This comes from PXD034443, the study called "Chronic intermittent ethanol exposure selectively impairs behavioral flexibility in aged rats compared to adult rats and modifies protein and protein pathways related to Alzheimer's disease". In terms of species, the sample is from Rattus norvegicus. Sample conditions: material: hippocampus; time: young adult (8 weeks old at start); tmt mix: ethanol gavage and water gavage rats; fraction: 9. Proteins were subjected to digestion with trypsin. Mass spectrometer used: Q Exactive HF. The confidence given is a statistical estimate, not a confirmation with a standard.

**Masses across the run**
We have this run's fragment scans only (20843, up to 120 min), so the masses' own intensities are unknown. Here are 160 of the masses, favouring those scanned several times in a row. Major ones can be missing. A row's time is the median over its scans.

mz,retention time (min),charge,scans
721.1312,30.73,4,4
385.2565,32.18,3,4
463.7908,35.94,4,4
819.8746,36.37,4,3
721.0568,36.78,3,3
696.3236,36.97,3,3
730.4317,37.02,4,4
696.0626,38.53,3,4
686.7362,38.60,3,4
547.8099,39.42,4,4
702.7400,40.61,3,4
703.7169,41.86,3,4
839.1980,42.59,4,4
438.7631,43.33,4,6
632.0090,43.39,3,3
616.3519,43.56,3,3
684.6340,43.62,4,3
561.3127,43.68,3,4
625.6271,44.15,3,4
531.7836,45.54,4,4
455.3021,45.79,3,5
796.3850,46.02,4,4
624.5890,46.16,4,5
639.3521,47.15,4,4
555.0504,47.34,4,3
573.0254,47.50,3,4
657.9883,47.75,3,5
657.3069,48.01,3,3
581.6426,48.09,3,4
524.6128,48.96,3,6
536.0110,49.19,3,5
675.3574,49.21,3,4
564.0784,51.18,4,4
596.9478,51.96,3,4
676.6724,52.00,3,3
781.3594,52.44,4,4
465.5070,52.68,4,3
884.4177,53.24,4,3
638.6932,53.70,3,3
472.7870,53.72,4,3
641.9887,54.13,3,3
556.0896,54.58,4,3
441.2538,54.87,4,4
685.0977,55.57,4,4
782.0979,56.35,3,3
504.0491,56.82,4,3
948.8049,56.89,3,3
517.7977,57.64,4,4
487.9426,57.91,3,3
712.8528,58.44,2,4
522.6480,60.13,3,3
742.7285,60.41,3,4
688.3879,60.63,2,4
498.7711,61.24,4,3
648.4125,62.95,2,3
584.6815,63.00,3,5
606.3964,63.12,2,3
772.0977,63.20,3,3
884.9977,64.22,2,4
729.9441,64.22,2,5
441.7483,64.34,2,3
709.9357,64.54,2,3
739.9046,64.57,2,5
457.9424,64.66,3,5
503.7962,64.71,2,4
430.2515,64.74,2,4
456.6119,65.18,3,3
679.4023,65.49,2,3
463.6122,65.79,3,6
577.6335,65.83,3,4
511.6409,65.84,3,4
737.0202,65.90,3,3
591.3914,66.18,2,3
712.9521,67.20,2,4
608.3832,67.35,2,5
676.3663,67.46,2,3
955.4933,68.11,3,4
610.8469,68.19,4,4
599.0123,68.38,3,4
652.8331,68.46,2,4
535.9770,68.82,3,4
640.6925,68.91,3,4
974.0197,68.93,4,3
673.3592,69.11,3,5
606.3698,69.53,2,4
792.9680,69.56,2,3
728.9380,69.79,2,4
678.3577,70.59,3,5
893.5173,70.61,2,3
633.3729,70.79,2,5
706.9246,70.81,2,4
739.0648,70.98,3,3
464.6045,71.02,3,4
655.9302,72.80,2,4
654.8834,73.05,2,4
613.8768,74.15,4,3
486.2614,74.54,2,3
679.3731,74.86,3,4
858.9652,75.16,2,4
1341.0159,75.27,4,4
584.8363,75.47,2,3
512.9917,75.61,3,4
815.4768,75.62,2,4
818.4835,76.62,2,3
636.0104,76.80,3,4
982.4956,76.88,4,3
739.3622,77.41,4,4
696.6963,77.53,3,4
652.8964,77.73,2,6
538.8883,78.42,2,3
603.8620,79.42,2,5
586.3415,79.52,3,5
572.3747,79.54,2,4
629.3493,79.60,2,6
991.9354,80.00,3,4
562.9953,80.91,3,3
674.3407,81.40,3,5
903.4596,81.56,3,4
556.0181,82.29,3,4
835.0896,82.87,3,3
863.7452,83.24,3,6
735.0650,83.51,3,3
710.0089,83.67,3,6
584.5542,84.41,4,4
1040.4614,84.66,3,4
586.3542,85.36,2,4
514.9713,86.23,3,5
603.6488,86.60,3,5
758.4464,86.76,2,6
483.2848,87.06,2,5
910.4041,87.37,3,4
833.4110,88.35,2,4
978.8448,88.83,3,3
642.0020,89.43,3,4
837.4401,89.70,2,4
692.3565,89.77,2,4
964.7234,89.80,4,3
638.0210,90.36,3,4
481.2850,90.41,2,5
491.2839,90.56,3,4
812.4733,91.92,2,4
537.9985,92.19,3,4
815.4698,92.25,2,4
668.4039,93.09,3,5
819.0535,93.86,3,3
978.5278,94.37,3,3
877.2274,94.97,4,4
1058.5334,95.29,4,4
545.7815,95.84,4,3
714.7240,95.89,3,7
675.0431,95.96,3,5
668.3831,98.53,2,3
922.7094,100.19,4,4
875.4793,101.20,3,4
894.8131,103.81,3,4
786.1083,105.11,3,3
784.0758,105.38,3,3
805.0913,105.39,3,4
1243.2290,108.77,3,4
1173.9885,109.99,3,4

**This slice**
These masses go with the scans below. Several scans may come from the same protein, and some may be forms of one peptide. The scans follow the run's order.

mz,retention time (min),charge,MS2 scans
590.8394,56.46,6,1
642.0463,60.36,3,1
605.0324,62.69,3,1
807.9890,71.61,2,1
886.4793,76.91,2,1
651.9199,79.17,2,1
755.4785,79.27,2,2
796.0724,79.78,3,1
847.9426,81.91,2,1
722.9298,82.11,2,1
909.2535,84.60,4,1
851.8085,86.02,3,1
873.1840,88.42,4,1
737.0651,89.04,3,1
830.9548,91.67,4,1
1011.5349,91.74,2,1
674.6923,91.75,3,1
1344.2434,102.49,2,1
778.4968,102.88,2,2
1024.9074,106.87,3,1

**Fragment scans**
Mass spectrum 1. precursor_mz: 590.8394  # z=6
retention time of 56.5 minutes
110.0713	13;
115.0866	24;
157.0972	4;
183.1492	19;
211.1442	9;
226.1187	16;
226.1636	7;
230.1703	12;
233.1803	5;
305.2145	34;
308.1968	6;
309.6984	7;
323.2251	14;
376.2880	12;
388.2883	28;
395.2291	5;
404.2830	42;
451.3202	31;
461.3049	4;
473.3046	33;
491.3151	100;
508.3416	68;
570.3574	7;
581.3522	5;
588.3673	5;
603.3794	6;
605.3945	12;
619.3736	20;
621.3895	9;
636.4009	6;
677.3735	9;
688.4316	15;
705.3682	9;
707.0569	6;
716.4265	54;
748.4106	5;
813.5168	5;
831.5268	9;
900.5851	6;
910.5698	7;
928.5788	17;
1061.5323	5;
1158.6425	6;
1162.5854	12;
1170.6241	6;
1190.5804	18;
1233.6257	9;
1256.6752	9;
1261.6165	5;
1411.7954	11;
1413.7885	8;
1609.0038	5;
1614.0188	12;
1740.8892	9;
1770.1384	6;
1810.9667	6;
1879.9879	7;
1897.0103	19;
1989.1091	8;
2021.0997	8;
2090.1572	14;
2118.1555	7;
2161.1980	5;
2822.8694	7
Best match: [TMTpro]-VSPQPPLSTK[TMTpro]PSTAEPRPPAGEAQGK[TMTpro] 90%
From: Protein bassoon (Bsn, O88778)
Explained peaks: y1 (451.32), y1(2+) (226.16), y2 (508.34), y3 (636.40), y9 (1158.64), y11 (1411.80), y16 (1897.01), b1 (404.28), b2 (491.32), b3 (588.37), b4 (716.43), y3-17 (619.37), y16-17 (1879.99), b2-18 (473.30), b3-18 (570.36), a1 (376.29), a4 (688.43), int PL-28 (183.15), int PL (211.14), int PQ (226.12), int PPL (308.20), int PPLS (395.23), int STK[TMTpro]-18 (603.38), int STK[TMTpro] (621.39), int PLSTK[TMTpro] (831.53), int PPLSTK[TMTpro] (928.58), whole tag (305.21)

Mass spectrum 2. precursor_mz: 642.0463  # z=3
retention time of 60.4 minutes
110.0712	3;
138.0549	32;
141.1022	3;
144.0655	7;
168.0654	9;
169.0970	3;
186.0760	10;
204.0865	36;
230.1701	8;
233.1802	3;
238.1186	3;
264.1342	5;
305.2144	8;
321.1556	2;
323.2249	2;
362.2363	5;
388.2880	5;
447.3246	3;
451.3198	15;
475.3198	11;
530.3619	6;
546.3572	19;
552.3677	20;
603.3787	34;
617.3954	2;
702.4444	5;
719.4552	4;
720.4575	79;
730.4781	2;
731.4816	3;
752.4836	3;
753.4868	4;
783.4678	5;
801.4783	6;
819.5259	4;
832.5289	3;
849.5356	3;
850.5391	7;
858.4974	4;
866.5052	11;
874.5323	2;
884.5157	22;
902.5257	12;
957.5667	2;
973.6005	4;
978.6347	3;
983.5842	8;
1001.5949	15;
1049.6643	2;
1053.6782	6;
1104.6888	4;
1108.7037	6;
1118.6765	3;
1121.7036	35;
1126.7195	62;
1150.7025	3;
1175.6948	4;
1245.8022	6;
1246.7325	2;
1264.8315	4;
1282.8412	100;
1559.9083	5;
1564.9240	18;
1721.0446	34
Best match: [TMTpro]-GLAGPTTVPATK[TMTpro] with O-linked sugar of composition HexNAc1 (+203.079 Da) (unlocalised) 90%
From: Protein bassoon (Bsn, O88778)
Explained peaks: y1 (451.32), y2 (552.37), y4 (720.46), y5 (819.53), y8 (1118.68), y9 (1175.69), y10 (1246.73), b1 (362.24), b2 (475.32), b3 (546.36), b4 (603.38), b6 (801.48), b7 (902.53), b8 (1001.59), y4-18 (702.44), b6-18 (783.47), b7-18 (884.52), b8-18 (983.58), a2 (447.32), a7 (874.53), a8 (973.60), oxonium HexNAc fragment (138.05), oxonium HexNAc fragment (144.07), oxonium HexNAc-2H2O (168.07), oxonium HexNAc-H2O (186.08), oxonium HexNAc (204.09), Y0 (1721.04), int PA-28 (141.10), int PA (169.10), whole tag (305.21)

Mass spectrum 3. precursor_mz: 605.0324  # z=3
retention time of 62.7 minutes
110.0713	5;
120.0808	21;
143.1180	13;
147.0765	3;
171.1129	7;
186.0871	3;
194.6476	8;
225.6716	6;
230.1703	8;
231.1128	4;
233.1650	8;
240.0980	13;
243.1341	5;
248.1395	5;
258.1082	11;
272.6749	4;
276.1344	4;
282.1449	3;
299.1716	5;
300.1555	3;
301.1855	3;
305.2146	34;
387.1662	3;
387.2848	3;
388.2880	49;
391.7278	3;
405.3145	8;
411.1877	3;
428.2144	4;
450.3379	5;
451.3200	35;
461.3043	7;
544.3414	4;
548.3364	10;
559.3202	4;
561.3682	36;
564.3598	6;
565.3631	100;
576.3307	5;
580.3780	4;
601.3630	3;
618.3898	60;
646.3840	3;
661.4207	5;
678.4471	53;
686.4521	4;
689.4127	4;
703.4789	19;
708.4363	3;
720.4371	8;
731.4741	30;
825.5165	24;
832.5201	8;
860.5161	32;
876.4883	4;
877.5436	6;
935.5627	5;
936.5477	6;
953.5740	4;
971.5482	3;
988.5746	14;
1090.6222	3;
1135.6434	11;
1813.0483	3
Best match: K[TMTpro]QGLEQFINK[TMTpro] 85% / [TMTpro]-KQGLEQFINK[TMTpro] 10%
From: Sorting nexin-3 (Snx3, Q5U211)
Explained peaks for the first candidate: y1 (451.32), y2 (565.36), y3 (678.45), y4 (825.52), y5 (953.57), b2 (561.37), b3 (618.39), b4 (731.47), b5 (860.52), b6 (988.57), b7 (1135.64), y2-17 (548.34), y3-17 (661.42), y5-17 (936.55), b2-17 (544.34), b2-17(2+) (272.67), b3-17 (601.36), b3-17(2+) (301.19), b6-17 (971.55), b7-18(2+) (559.32), a1 (405.31), a4 (703.48), a5 (832.52), int GL-28 (143.12), int GL (171.11), int QG (186.09), int EQ-18 (240.10), int LE (243.13), int QF-28 (248.14), int EQ (258.11), int QF (276.13), int GLE-18 (282.14), int QGL (299.17), int GLE (300.16), int QGLE (428.21), imm F (120.08), whole tag (305.21)

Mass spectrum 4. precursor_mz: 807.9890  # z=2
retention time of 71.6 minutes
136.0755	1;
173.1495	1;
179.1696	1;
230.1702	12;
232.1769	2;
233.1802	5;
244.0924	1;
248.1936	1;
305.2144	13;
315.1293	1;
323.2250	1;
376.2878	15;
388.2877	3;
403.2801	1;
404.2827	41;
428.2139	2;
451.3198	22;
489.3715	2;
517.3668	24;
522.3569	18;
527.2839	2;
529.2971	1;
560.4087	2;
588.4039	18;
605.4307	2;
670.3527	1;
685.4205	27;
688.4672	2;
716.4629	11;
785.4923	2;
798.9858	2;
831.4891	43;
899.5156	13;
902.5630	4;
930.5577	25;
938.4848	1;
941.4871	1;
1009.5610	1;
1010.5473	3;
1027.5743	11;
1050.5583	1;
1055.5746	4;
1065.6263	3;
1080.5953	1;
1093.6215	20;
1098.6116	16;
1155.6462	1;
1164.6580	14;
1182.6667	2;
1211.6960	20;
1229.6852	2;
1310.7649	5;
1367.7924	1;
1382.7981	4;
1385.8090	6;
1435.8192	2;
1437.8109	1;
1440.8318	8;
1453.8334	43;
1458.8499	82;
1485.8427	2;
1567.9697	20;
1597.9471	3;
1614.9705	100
Best match: [TMTpro]-VLAQDVYAK[TMTpro] 99%
From: Gephyrin (Gphn, Q03555)
Explained peaks: y1 (451.32), y2 (522.36), y3 (685.42), y5 (899.52), y6 (1027.57), y7 (1098.61), y8 (1211.70), b1 (404.28), b2 (517.37), b3 (588.40), b4 (716.46), b5 (831.49), b6 (930.56), b7 (1093.62), b8 (1164.66), y6-18 (1009.56), y6-17 (1010.55), y7-18 (1080.60), a1 (376.29), a2 (489.37), a3 (560.41), a4 (688.47), a6 (902.56), a7 (1065.63), prec-18(2+) (798.99), prec (1614.97), int QD (244.09), int AQD (315.13), int LAQD (428.21), imm Y (136.08), whole tag (305.21)

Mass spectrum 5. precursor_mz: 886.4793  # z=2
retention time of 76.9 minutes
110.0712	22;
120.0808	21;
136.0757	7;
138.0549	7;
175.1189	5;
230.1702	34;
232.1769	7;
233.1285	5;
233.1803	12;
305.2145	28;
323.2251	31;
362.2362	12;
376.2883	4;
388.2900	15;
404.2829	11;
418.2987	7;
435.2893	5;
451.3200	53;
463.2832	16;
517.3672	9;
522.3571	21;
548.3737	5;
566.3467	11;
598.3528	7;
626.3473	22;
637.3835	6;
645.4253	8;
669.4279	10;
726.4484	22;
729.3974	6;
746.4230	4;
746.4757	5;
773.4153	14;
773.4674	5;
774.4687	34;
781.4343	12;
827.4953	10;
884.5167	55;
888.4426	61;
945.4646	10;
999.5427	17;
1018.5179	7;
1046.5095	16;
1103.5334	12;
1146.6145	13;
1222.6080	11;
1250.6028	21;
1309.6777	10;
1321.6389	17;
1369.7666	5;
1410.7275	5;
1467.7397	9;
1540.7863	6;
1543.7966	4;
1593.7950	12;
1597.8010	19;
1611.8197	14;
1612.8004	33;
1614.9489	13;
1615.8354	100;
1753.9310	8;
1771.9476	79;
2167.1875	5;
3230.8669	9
Best match: [TMTpro]-GTYFDGTGFAK[TMTpro] 99%
From: Laminin subunit alpha 2 (Lama2, A0A8I5ZPP7)
Explained peaks: y1 (451.32), y2 (522.36), y3 (669.43), y4 (726.45), y5 (827.50), y6 (884.52), y7 (999.54), y8 (1146.61), y9 (1309.68), y10 (1410.73), b1 (362.24), b2 (463.28), b3 (626.35), b4 (773.42), b5 (888.44), b6 (945.46), b7 (1046.51), b8 (1103.53), b9 (1250.60), b10 (1321.64), a2 (435.29), a3 (598.35), a7 (1018.52), a9 (1222.61), prec (1771.95), imm F (120.08), imm Y (136.08), whole tag (305.21)

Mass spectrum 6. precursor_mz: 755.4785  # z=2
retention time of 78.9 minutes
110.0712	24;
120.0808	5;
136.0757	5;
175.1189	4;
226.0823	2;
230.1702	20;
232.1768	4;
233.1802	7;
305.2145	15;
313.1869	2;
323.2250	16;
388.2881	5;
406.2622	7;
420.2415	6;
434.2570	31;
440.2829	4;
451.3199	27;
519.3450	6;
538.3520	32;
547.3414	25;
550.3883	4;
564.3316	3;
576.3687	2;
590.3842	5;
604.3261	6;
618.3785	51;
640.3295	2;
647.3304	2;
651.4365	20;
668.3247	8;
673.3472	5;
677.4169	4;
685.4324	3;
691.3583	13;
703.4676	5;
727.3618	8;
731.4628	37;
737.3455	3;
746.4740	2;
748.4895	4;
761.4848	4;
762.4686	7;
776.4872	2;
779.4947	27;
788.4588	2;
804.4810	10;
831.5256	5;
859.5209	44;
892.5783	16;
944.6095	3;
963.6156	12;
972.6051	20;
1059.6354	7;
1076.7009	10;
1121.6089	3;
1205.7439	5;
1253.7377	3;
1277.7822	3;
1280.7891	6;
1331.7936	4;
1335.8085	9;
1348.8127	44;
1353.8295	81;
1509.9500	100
Best match: [TMTpro]-ELAIQISK[TMTpro] 99%
From: Integrin alpha-1 (Itga1, P18614)
Explained peaks: y1 (451.32), y2 (538.35), y3 (651.44), y4 (779.49), y5 (892.58), y6 (963.62), y7 (1076.70), b1 (434.26), b2 (547.34), b3 (618.38), b4 (731.46), b5 (859.52), b6 (972.61), b7 (1059.64), y4-18 (761.48), y4-17 (762.47), a1 (406.26), a2 (519.35), a3 (590.38), a4 (703.47), a5 (831.53), a6 (944.61), prec-18(2+) (746.47), prec (1509.95), int AIQ (313.19), whole tag (305.21)

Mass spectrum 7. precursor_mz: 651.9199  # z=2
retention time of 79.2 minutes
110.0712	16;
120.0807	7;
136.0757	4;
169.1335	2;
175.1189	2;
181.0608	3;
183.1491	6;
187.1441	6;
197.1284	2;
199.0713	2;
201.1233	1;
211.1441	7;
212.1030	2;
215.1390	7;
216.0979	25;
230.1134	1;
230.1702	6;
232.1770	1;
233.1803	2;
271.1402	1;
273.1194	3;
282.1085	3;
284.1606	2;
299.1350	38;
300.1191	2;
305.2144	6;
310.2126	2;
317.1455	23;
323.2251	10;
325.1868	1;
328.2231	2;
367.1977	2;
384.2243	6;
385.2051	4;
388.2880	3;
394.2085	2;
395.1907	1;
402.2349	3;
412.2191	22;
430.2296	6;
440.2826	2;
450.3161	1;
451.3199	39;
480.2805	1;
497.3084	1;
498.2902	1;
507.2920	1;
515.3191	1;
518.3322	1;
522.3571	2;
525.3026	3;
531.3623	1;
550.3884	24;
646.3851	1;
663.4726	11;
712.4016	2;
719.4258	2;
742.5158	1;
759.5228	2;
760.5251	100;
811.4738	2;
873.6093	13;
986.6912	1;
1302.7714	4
Best match: SQTILPLVK[TMTpro] 99%
From: Protein phosphatase 4, regulatory subunit 4 (Ppp4r4, A0A8I6ADF5)
Explained peaks: y1 (451.32), y2 (550.39), y3 (663.47), y4 (760.53), y5 (873.61), y6 (986.69), b2 (216.10), b3 (317.15), b4 (430.23), y4-18 (742.52), b2-17 (199.07), b3-18 (299.14), b3-17 (300.12), b4-18 (412.22), b5-18 (525.30), a4 (402.23), int LP-28 (183.15), int TI-28 (187.14), int TI-18 (197.13), int LP (211.14), int QT-18 (212.10), int TI (215.14), int QT (230.11), int PLV (310.21), int TIL (328.22), whole tag (305.21)

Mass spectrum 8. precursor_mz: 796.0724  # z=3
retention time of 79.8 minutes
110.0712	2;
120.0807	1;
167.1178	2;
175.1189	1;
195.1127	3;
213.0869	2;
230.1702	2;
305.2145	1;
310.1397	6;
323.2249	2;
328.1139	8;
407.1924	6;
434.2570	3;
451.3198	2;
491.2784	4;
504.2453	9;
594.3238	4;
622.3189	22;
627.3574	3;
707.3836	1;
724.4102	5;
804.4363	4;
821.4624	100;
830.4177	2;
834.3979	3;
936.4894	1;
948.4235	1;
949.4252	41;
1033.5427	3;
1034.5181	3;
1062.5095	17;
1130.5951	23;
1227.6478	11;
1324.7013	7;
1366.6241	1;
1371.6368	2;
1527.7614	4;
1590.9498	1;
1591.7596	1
Best match: [TMTpro]-EGMPDDLPPPPDPPPGQGLR 99%
From: Roundabout guidance receptor 2 (Robo2, A0ABK0LCL0)
Explained peaks: y1 (175.12), y6 (627.36), y7 (724.41), y8 (821.46), y9 (936.49), y10 (1033.54), y11 (1130.60), y12 (1227.65), y13 (1324.70), b1 (434.26), b2 (491.28), b3 (622.32), b5 (834.40), b6 (949.43), b7 (1062.51), y7-17 (707.38), y8-17 (804.44), a3 (594.32), a7 (1034.52), int PP-28 (167.12), int PP (195.11), int PD (213.09), int PPD (310.14), int PDD (328.11), int PPPD (407.19), int PPPPD (504.25), whole tag (305.21)

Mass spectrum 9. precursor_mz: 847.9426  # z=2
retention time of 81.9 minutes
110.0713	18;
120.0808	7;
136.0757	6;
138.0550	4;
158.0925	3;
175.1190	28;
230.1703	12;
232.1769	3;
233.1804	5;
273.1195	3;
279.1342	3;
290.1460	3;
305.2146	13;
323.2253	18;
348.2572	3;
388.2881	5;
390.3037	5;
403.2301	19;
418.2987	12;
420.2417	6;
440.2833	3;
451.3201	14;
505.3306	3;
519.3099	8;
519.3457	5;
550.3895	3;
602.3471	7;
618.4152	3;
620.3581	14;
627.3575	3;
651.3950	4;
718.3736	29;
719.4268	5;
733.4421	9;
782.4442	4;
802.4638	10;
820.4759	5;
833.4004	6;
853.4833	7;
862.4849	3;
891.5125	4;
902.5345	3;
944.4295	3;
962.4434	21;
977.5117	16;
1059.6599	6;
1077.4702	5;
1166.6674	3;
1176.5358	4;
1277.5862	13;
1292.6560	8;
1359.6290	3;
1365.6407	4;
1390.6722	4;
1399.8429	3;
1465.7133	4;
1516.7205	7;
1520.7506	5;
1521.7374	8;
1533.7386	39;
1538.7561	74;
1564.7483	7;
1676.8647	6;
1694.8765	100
Best match: [TMTpro]-LTVDEDLSDIDR 99%
From: Protein phosphatase 4, regulatory subunit 4 (Ppp4r4, A0A8I6ADF5)
Explained peaks: y1 (175.12), y2 (290.15), y3 (403.23), y6 (718.37), y7 (833.40), y8 (962.44), y9 (1077.47), y10 (1176.54), y11 (1277.59), b1 (418.30), b2 (519.35), b3 (618.42), b4 (733.44), b5 (862.48), b6 (977.51), b9 (1292.66), y1-17 (158.09), y2-17 (273.12), y8-18 (944.43), a1 (390.30), prec (1694.88), whole tag (305.21)

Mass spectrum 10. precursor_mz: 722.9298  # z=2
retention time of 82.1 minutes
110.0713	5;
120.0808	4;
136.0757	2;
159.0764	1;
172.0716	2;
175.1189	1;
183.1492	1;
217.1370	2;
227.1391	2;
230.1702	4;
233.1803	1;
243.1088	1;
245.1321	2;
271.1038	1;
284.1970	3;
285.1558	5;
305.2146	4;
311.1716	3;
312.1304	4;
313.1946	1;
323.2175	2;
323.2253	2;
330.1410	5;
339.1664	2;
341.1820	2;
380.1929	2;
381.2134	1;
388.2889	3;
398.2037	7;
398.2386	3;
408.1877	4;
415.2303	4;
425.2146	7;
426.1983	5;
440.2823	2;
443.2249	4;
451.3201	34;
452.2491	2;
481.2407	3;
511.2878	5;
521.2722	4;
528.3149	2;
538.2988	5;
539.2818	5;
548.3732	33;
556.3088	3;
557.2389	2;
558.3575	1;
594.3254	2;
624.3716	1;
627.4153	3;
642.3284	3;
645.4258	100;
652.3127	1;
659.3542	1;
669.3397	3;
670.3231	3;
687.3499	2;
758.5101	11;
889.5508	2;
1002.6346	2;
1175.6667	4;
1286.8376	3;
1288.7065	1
Best match: SANGLLMLPPK[TMTpro] 99%
From: Gephyrin (Gphn, Q03555)
Explained peaks: y1 (451.32), y2 (548.37), y3 (645.43), y4 (758.51), y5 (889.55), y6 (1002.63), y7(2+) (558.36), b2 (159.08), b4 (330.14), b5 (443.22), b6 (556.31), b7 (687.35), y3-18 (627.42), b4-18 (312.13), b5-18 (425.21), b5-17 (426.20), b6-18 (538.30), b6-17 (539.28), b7-18 (669.34), b7-17 (670.32), a5 (415.23), a6 (528.31), a7 (659.35), int NG (172.07), int LM-28 (217.14), int ANG (243.11), int LM (245.13), int GLL (284.20), int NGL (285.16), int NGLL (398.24), whole tag (305.21)

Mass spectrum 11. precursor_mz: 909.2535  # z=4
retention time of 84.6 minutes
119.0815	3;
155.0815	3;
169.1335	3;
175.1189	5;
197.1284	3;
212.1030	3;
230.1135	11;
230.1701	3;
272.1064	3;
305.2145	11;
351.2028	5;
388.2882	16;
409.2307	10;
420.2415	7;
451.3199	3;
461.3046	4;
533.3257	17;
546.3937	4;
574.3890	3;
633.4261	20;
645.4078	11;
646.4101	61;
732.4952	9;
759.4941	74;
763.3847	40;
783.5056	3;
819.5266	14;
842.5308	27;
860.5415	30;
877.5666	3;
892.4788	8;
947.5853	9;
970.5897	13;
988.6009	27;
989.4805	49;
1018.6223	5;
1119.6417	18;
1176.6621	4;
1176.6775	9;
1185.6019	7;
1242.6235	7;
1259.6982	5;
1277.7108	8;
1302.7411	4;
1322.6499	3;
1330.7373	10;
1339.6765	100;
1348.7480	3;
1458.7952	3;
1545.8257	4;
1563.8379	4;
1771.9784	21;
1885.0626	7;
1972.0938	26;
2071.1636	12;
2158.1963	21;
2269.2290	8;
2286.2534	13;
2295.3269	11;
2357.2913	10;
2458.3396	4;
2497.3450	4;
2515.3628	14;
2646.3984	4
Best match: [TMTpro]-DILITQMGTAQSVSLK[TMTpro]PGPVPEPGAEPHR 99%
From: Protein bassoon (Bsn, O88778)
Explained peaks: y1 (175.12), y3 (409.23), y7 (763.38), y9 (989.48), y11 (1185.60), y12 (1242.62), y13 (1339.68), y14 (1771.98), y15 (1885.06), y16 (1972.09), y17 (2071.16), y18 (2158.20), y19 (2286.25), y20 (2357.29), y21 (2458.34), y22 (2515.36), y23 (2646.40), b1 (420.24), b2 (533.33), b3 (646.41), b4 (759.49), b5 (860.54), b6 (988.60), b7 (1119.64), b8 (1176.66), b9 (1277.71), b10 (1348.75), b12 (1563.84), b16 (2295.33), y13-17 (1322.65), y19-17 (2269.23), y22-18 (2497.35), b5-18 (842.53), b6-18 (970.59), b9-18 (1259.70), b10-18 (1330.74), b11-18 (1458.80), b12-18 (1545.83), int PG (155.08), int PV-28 (169.13), int PV (197.13), int TQ-18 (212.10), int TQ (230.11), int PGPV (351.20), int LK[TMTpro] (546.39), int SLK[TMTpro] (633.43), int VSLK[TMTpro] (732.50), whole tag (305.21)

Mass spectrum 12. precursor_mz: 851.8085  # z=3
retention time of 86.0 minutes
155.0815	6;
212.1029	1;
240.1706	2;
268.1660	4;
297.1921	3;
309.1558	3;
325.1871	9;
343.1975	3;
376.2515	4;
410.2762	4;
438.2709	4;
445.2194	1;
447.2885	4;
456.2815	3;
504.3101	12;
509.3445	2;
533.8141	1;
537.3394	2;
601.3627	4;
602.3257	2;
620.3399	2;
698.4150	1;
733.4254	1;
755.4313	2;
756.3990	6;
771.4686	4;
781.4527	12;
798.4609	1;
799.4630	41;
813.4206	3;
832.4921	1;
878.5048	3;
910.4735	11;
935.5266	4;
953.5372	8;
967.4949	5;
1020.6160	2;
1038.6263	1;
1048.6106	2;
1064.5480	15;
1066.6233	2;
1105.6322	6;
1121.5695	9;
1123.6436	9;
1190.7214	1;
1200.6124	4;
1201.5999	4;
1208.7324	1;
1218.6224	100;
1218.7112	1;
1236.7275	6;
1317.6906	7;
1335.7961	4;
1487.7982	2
Best match: [TMTpro]-AAGPPTPGLGLVPGPGPGPGPGSVSR 99%
From: Protein bassoon (Bsn, O88778)
Explained peaks: y6 (602.33), y8 (756.40), y9 (813.42), y10 (910.47), y11 (967.49), y12 (1064.55), y13 (1121.57), y14 (1218.62), y15 (1317.69), y17 (1487.80), b1 (376.25), b2 (447.29), b3 (504.31), b4 (601.36), b5 (698.42), b6 (799.46), b8 (953.54), b9 (1066.62), b10 (1123.64), b11 (1236.73), b12 (1335.80), y14-18 (1200.61), y14-17 (1201.60), b6-18 (781.45), b7-18 (878.50), b8-18 (935.53), b9-18 (1048.61), b10-18 (1105.63), b11-18 (1218.71), a6 (771.47), a9 (1038.63), a11 (1208.73), int GP (155.08), int GPG (212.10), int PGL (268.17), int PGPG (309.16), int PGLG (325.19), int PGLGL (438.27), int PGLGLV (537.34)

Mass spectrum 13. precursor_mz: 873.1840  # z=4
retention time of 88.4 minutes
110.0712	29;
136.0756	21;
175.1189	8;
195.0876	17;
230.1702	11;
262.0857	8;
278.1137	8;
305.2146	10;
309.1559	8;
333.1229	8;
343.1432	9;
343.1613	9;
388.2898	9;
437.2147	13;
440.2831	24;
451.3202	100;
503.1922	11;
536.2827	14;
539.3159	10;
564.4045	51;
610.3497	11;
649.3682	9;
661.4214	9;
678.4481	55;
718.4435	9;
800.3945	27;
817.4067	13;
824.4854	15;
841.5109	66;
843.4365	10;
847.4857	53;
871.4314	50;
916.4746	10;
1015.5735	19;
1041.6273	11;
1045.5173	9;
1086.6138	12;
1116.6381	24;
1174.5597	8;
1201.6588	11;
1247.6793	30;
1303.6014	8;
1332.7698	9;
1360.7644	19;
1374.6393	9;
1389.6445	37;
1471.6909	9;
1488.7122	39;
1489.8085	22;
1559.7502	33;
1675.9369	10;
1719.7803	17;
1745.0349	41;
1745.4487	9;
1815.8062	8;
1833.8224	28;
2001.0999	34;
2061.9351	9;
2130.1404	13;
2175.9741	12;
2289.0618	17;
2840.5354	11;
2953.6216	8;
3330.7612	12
Best match: no peptide assigned
Several fragments fit a peptide of similar m/z: [TMTpro]-VLSNEPAASAAEEEVEDDALVR [z=3] - y1 (175.12), b4 (718.44), y7 (817.41), b5 (847.49), y8 (916.47), b7 (1015.57), y9 (1045.52), b8 (1086.61), y10 (1174.56), y11 (1303.60), y12 (1374.64)

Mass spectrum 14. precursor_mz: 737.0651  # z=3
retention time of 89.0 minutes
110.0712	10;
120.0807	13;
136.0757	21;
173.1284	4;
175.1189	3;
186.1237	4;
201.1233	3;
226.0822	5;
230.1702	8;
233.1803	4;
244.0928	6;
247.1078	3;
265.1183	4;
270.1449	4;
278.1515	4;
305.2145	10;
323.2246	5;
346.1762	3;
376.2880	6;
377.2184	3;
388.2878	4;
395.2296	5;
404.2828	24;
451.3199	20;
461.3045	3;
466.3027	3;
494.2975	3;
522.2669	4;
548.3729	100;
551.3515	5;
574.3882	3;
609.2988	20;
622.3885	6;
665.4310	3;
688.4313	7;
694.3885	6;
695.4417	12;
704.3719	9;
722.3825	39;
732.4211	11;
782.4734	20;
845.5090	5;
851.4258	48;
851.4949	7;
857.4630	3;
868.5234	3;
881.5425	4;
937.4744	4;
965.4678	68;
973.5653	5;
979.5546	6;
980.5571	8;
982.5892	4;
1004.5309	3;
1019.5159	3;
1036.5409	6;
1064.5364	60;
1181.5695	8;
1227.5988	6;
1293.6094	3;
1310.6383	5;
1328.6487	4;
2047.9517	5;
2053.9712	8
Best match: [TMTpro]-GC[Carbamidomethyl]SLENVYTVSFPK[TMTpro] 99%
From: Laminin subunit alpha 2 (Lama2, A0A8I5ZPP7)
Explained peaks: y1 (451.32), y2 (548.37), y3 (695.44), y4 (782.47), y5 (881.54), y6 (982.59), b2 (522.27), b3 (609.30), b4 (722.38), b5 (851.43), b6 (965.47), b7 (1064.54), b8 (1227.60), b9 (1328.65), b4-18 (704.37), b9-18 (1310.64), a4 (694.39), a6 (937.47), a7 (1036.54), int SL-28 (173.13), int SL (201.12), int EN-18 (226.08), int EN (244.09), int YT-18 (247.11), int YT (265.12), imm F (120.08), imm Y (136.08), whole tag (305.21)

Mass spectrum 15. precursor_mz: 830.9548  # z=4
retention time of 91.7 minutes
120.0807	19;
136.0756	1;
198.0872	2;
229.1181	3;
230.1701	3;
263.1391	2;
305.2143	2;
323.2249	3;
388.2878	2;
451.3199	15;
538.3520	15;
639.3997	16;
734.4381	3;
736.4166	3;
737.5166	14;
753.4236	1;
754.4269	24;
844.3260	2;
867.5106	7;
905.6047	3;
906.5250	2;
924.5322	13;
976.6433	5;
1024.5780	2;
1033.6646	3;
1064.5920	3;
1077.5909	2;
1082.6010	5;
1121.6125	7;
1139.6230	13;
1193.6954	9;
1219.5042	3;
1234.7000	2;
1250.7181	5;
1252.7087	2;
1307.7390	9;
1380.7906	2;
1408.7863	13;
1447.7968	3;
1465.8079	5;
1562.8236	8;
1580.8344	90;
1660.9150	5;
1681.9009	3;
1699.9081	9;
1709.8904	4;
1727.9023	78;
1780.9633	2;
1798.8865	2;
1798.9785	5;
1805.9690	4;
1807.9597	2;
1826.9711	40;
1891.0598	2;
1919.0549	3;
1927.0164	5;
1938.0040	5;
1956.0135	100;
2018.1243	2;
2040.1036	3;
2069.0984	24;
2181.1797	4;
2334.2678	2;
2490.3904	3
Best match: [TMTpro]-K[TMTpro]PAAGC[Carbamidomethyl]GGTGDFVELLGGTGLDTSK[TMTpro] 99%
From: Corticotropin-releasing factor-binding protein (Crhbp, P24388)
Explained peaks: y1 (451.32), y2 (538.35), y3 (639.40), y4 (754.43), y5 (867.51), y6 (924.53), y8 (1082.60), y9 (1139.62), y10 (1252.71), b1 (737.52), b3 (905.60), b4 (976.64), b5 (1033.66), b6 (1193.70), b7 (1250.72), b8 (1307.74), b9 (1408.79), b10 (1465.81), b11 (1580.83), b12 (1727.90), b13 (1826.97), b14 (1956.01), b15 (2069.10), y4-18 (736.42), y6-18 (906.53), y8-18 (1064.59), y9-18 (1121.61), y10-18 (1234.70), b10-18 (1447.80), b11-18 (1562.82), b12-18 (1709.89), b14-18 (1938.00), a9 (1380.79), a12 (1699.91), a13 (1798.98), int VE (229.12), imm F (120.08), whole tag (305.21)

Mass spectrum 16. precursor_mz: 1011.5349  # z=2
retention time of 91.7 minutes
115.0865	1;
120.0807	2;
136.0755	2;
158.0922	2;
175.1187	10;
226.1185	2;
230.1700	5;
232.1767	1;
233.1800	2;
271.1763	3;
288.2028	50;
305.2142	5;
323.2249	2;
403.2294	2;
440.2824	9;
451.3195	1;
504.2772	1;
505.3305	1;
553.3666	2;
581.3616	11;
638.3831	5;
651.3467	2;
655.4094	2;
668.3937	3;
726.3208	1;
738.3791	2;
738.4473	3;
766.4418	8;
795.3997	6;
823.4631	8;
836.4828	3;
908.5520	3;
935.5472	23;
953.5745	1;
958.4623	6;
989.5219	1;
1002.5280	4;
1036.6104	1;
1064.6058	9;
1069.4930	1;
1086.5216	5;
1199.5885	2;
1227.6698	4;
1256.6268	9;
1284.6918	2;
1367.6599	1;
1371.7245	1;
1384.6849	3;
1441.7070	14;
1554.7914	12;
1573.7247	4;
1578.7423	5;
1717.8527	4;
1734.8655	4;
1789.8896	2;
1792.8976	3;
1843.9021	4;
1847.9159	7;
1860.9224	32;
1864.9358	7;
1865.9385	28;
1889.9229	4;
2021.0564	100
Best match: [TMTpro]-YLGQGLQYGSFTDLR 99%
From: Protein bassoon (Bsn, O88778)
Explained peaks: y1 (175.12), y2 (288.20), y3 (403.23), y4 (504.28), y5 (651.35), y6 (738.38), y7 (795.40), y8 (958.46), y9 (1086.52), y11 (1256.63), y12 (1384.68), y13 (1441.71), y14 (1554.79), b2 (581.36), b3 (638.38), b4 (766.44), b5 (823.46), b7 (1064.61), b8 (1227.67), b9 (1284.69), b10 (1371.72), b13 (1734.87), y1-17 (158.09), y2-17 (271.18), y9-17 (1069.49), y12-17 (1367.66), b13-17 (1717.85), a1 (440.28), a2 (553.37), a4 (738.45), a7 (1036.61), prec-18(2+) (1002.53), imm F (120.08), imm Y (136.08), whole tag (305.21)

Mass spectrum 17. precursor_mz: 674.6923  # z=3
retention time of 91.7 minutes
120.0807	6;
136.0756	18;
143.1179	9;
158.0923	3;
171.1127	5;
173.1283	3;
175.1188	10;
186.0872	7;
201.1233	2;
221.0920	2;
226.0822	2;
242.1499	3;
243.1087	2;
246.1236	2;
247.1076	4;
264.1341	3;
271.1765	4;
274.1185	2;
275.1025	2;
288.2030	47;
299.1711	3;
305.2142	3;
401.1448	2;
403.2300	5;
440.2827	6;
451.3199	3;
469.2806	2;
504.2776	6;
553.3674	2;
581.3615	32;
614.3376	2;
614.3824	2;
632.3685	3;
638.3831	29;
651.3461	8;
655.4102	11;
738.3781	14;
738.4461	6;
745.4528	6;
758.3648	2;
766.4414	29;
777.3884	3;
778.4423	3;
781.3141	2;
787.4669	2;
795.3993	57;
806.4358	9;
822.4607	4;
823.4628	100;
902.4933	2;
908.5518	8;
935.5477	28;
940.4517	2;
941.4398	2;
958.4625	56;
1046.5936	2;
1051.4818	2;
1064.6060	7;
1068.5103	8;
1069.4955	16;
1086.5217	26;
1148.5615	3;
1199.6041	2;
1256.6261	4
The same neutral mass as scan 16, at another charge and at about the same time. Recurring here: that scan's y3, y4, y5, y6, y7, y8, y9 and y11.
Best match: [TMTpro]-YLGQGLQYGSFTDLR 99%
From: Protein bassoon (Bsn, O88778)
Explained peaks: y1 (175.12), y2 (288.20), y3 (403.23), y4 (504.28), y5 (651.35), y6 (738.38), y7 (795.40), y8 (958.46), y9 (1086.52), y10 (1199.60), y11 (1256.63), b2 (581.36), b3 (638.38), b4 (766.44), b5 (823.46), b7 (1064.61), y1-17 (158.09), y2-17 (271.18), y7-18 (777.39), y8-18 (940.45), y8-17 (941.44), y9-18 (1068.51), y9-17 (1069.50), b5-17 (806.44), b7-18 (1046.59), a1 (440.28), a2 (553.37), a4 (738.45), int LG-28 (143.12), int LG (171.11), int GQ (186.09), int YG (221.09), int LQ (242.15), int GQG (243.11), int LGQ (299.17), imm F (120.08), imm Y (136.08), whole tag (305.21)

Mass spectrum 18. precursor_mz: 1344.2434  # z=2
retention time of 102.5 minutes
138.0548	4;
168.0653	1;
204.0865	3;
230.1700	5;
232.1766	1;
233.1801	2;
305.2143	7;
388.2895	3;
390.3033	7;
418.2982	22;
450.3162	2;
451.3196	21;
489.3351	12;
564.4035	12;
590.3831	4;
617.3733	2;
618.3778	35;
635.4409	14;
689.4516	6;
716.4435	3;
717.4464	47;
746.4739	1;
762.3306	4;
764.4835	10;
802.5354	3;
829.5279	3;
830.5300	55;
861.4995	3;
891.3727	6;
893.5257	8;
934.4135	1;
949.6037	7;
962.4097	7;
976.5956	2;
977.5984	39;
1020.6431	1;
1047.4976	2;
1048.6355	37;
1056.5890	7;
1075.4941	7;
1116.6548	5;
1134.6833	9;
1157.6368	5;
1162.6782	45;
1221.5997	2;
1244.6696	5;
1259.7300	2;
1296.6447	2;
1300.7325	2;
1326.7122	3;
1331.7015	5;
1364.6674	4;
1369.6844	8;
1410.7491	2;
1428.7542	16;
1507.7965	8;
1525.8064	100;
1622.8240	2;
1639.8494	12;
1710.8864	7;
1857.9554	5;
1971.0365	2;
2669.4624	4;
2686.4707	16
Best match: [TMTpro]-IAEVLFANPPSSTYEEALK[TMTpro] 99%
From: Regulator of microtubule dynamics protein 1 (Rmdn1, Q4G069)
Explained peaks: y1 (451.32), y2 (564.40), y3 (635.44), y4 (764.48), y5 (893.53), y6 (1056.59), y7 (1157.64), y8 (1244.67), y9 (1331.70), y10 (1428.75), y11 (1525.81), y12 (1639.85), y13 (1710.89), y14 (1857.96), y15 (1971.04), b1 (418.30), b2 (489.34), b3 (618.38), b4 (717.45), b5 (830.53), b6 (977.60), b7 (1048.64), b8 (1162.68), b9 (1259.73), y4-18 (746.47), y10-18 (1410.75), y11-18 (1507.80), y12-17 (1622.82), a1 (390.30), a3 (590.38), a4 (689.45), a5 (802.54), a6 (949.60), a7 (1020.64), a8 (1134.68), whole tag (305.21)

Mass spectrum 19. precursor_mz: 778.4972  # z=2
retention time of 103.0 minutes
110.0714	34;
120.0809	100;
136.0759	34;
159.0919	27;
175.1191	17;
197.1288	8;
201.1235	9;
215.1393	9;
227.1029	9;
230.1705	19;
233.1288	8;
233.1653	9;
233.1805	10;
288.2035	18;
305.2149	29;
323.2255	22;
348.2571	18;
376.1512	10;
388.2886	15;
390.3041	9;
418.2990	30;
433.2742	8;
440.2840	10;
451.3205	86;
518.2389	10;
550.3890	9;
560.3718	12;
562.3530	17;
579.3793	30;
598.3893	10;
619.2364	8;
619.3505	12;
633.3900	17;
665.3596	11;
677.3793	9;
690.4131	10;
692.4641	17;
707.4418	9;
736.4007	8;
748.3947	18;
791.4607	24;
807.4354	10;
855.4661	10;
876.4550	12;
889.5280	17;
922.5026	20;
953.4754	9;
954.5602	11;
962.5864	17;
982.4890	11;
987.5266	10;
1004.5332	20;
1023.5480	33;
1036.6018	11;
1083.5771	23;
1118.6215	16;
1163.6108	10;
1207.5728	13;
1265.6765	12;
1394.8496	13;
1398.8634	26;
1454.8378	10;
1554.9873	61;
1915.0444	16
Best match: [TMTpro]-LAAFWLVK[TMTpro] 99%
From: Regulator of microtubule dynamics protein 1 (Rmdn1, Q4G069)
Explained peaks: y1 (451.32), y2 (550.39), b1 (418.30), b3 (560.37), b4 (707.44), a1 (390.30), imm F (120.08), imm W (159.09), whole tag (305.21)

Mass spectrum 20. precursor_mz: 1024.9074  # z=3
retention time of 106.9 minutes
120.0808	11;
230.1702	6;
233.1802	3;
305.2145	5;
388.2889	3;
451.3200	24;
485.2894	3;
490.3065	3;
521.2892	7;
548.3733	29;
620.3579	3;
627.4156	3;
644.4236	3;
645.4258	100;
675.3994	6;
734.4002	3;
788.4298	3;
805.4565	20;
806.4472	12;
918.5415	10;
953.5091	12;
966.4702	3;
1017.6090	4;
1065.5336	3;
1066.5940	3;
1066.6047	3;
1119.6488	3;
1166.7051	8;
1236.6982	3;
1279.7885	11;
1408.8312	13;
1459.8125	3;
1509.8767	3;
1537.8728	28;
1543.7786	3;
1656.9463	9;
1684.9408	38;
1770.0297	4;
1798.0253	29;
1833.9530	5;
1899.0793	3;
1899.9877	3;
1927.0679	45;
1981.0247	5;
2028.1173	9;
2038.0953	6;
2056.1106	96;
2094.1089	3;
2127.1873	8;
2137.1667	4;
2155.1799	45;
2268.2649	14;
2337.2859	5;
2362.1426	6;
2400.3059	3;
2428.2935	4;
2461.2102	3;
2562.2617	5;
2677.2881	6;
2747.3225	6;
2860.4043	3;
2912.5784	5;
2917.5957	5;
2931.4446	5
Best match: [TMTpro]-TDVNK[TMTpro]IEEFLEEVLC[Carbamidomethyl]PPK[TMTpro] 99%
From: Chloride intracellular channel protein 4 (Clic4, Q9Z0W7)
Explained peaks: y1 (451.32), y2 (548.37), y3 (645.43), y4 (805.46), y5 (918.54), y6 (1017.61), b2 (521.29), b3 (620.36), b4 (734.40), b5 (1166.71), b6 (1279.79), b7 (1408.83), b8 (1537.87), b9 (1684.94), b10 (1798.03), b11 (1927.07), b12 (2056.11), b13 (2155.18), b14 (2268.26), b15 (2428.29), y3-18 (627.42), y4-17 (788.43), b12-18 (2038.10), b13-18 (2137.17), a8 (1509.88), a9 (1656.95), a10 (1770.03), a11 (1899.08), a12 (2028.12), a13 (2127.19), a15 (2400.31), imm F (120.08), whole tag (305.21)

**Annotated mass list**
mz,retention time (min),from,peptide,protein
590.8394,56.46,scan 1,[TMTpro]-VSPQPPLSTK[TMTpro]PSTAEPRPPAGEAQGK[TMTpro],Bsn
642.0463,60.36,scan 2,"[TMTpro]-GLAGPTTVPATK[TMTpro] and O-linked sugar of composition HexNAc1 (+203.079 Da), position not fixed by the fragments",Bsn
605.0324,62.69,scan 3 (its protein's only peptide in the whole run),K[TMTpro]QGLEQFINK[TMTpro] (site uncertain),Snx3 (rests on one peptide)
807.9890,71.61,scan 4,[TMTpro]-VLAQDVYAK[TMTpro],Gphn
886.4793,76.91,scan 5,[TMTpro]-GTYFDGTGFAK[TMTpro],Lama2
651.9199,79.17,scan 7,SQTILPLVK[TMTpro],Ppp4r4
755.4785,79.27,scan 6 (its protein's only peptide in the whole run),[TMTpro]-ELAIQISK[TMTpro],Itga1 (rests on one peptide)
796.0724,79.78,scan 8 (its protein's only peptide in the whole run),[TMTpro]-EGMPDDLPPPPDPPPGQGLR,Robo2 (rests on one peptide)
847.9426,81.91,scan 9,[TMTpro]-LTVDEDLSDIDR,Ppp4r4
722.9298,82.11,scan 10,SANGLLMLPPK[TMTpro],Gphn
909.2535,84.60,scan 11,[TMTpro]-DILITQMGTAQSVSLK[TMTpro]PGPVPEPGAEPHR,Bsn
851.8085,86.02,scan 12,[TMTpro]-AAGPPTPGLGLVPGPGPGPGPGSVSR,Bsn
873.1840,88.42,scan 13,no label,-
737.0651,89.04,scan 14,[TMTpro]-GC[Carbamidomethyl]SLENVYTVSFPK[TMTpro],Lama2
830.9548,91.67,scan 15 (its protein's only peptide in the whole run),[TMTpro]-K[TMTpro]PAAGC[Carbamidomethyl]GGTGDFVELLGGTGLDTSK[TMTpro],Crhbp (rests on one peptide)
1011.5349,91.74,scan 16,[TMTpro]-YLGQGLQYGSFTDLR,Bsn
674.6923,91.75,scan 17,[TMTpro]-YLGQGLQYGSFTDLR,Bsn
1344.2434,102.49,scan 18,[TMTpro]-IAEVLFANPPSSTYEEALK[TMTpro],Rmdn1
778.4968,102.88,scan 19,[TMTpro]-LAAFWLVK[TMTpro],Rmdn1
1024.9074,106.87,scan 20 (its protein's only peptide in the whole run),[TMTpro]-TDVNK[TMTpro]IEEFLEEVLC[Carbamidomethyl]PPK[TMTpro],Clic4 (rests on one peptide)

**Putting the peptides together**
- Scans 1, 2, 11, 12, 16 and 17: 5 peptides of Protein bassoon (Bsn, O88778). These scans cover residues 50-75, 299-324, 1808-1836, 2025-2039 and 2920-2931 of its 3938 residues.
- Scans 4 and 10: 2 peptides of Gephyrin (Gphn, Q03555). These scans cover residues 386-394 and 737-747 of its 768 residues.
- Scans 5 and 14: 2 peptides of Laminin subunit alpha 2 (Lama2, A0A8I5ZPP7). These scans cover residues 2601-2614 and 3022-3032 of its 3203 residues.
- Scans 7 and 9: 2 peptides of Protein phosphatase 4, regulatory subunit 4 (Ppp4r4, A0A8I6ADF5). These scans cover residues 49-60 and 290-298 of its 972 residues.
- Scans 18 and 19: 2 peptides of Regulator of microtubule dynamics protein 1 (Rmdn1, Q4G069). These scans cover residues 228-246 and 278-285 of its 310 residues.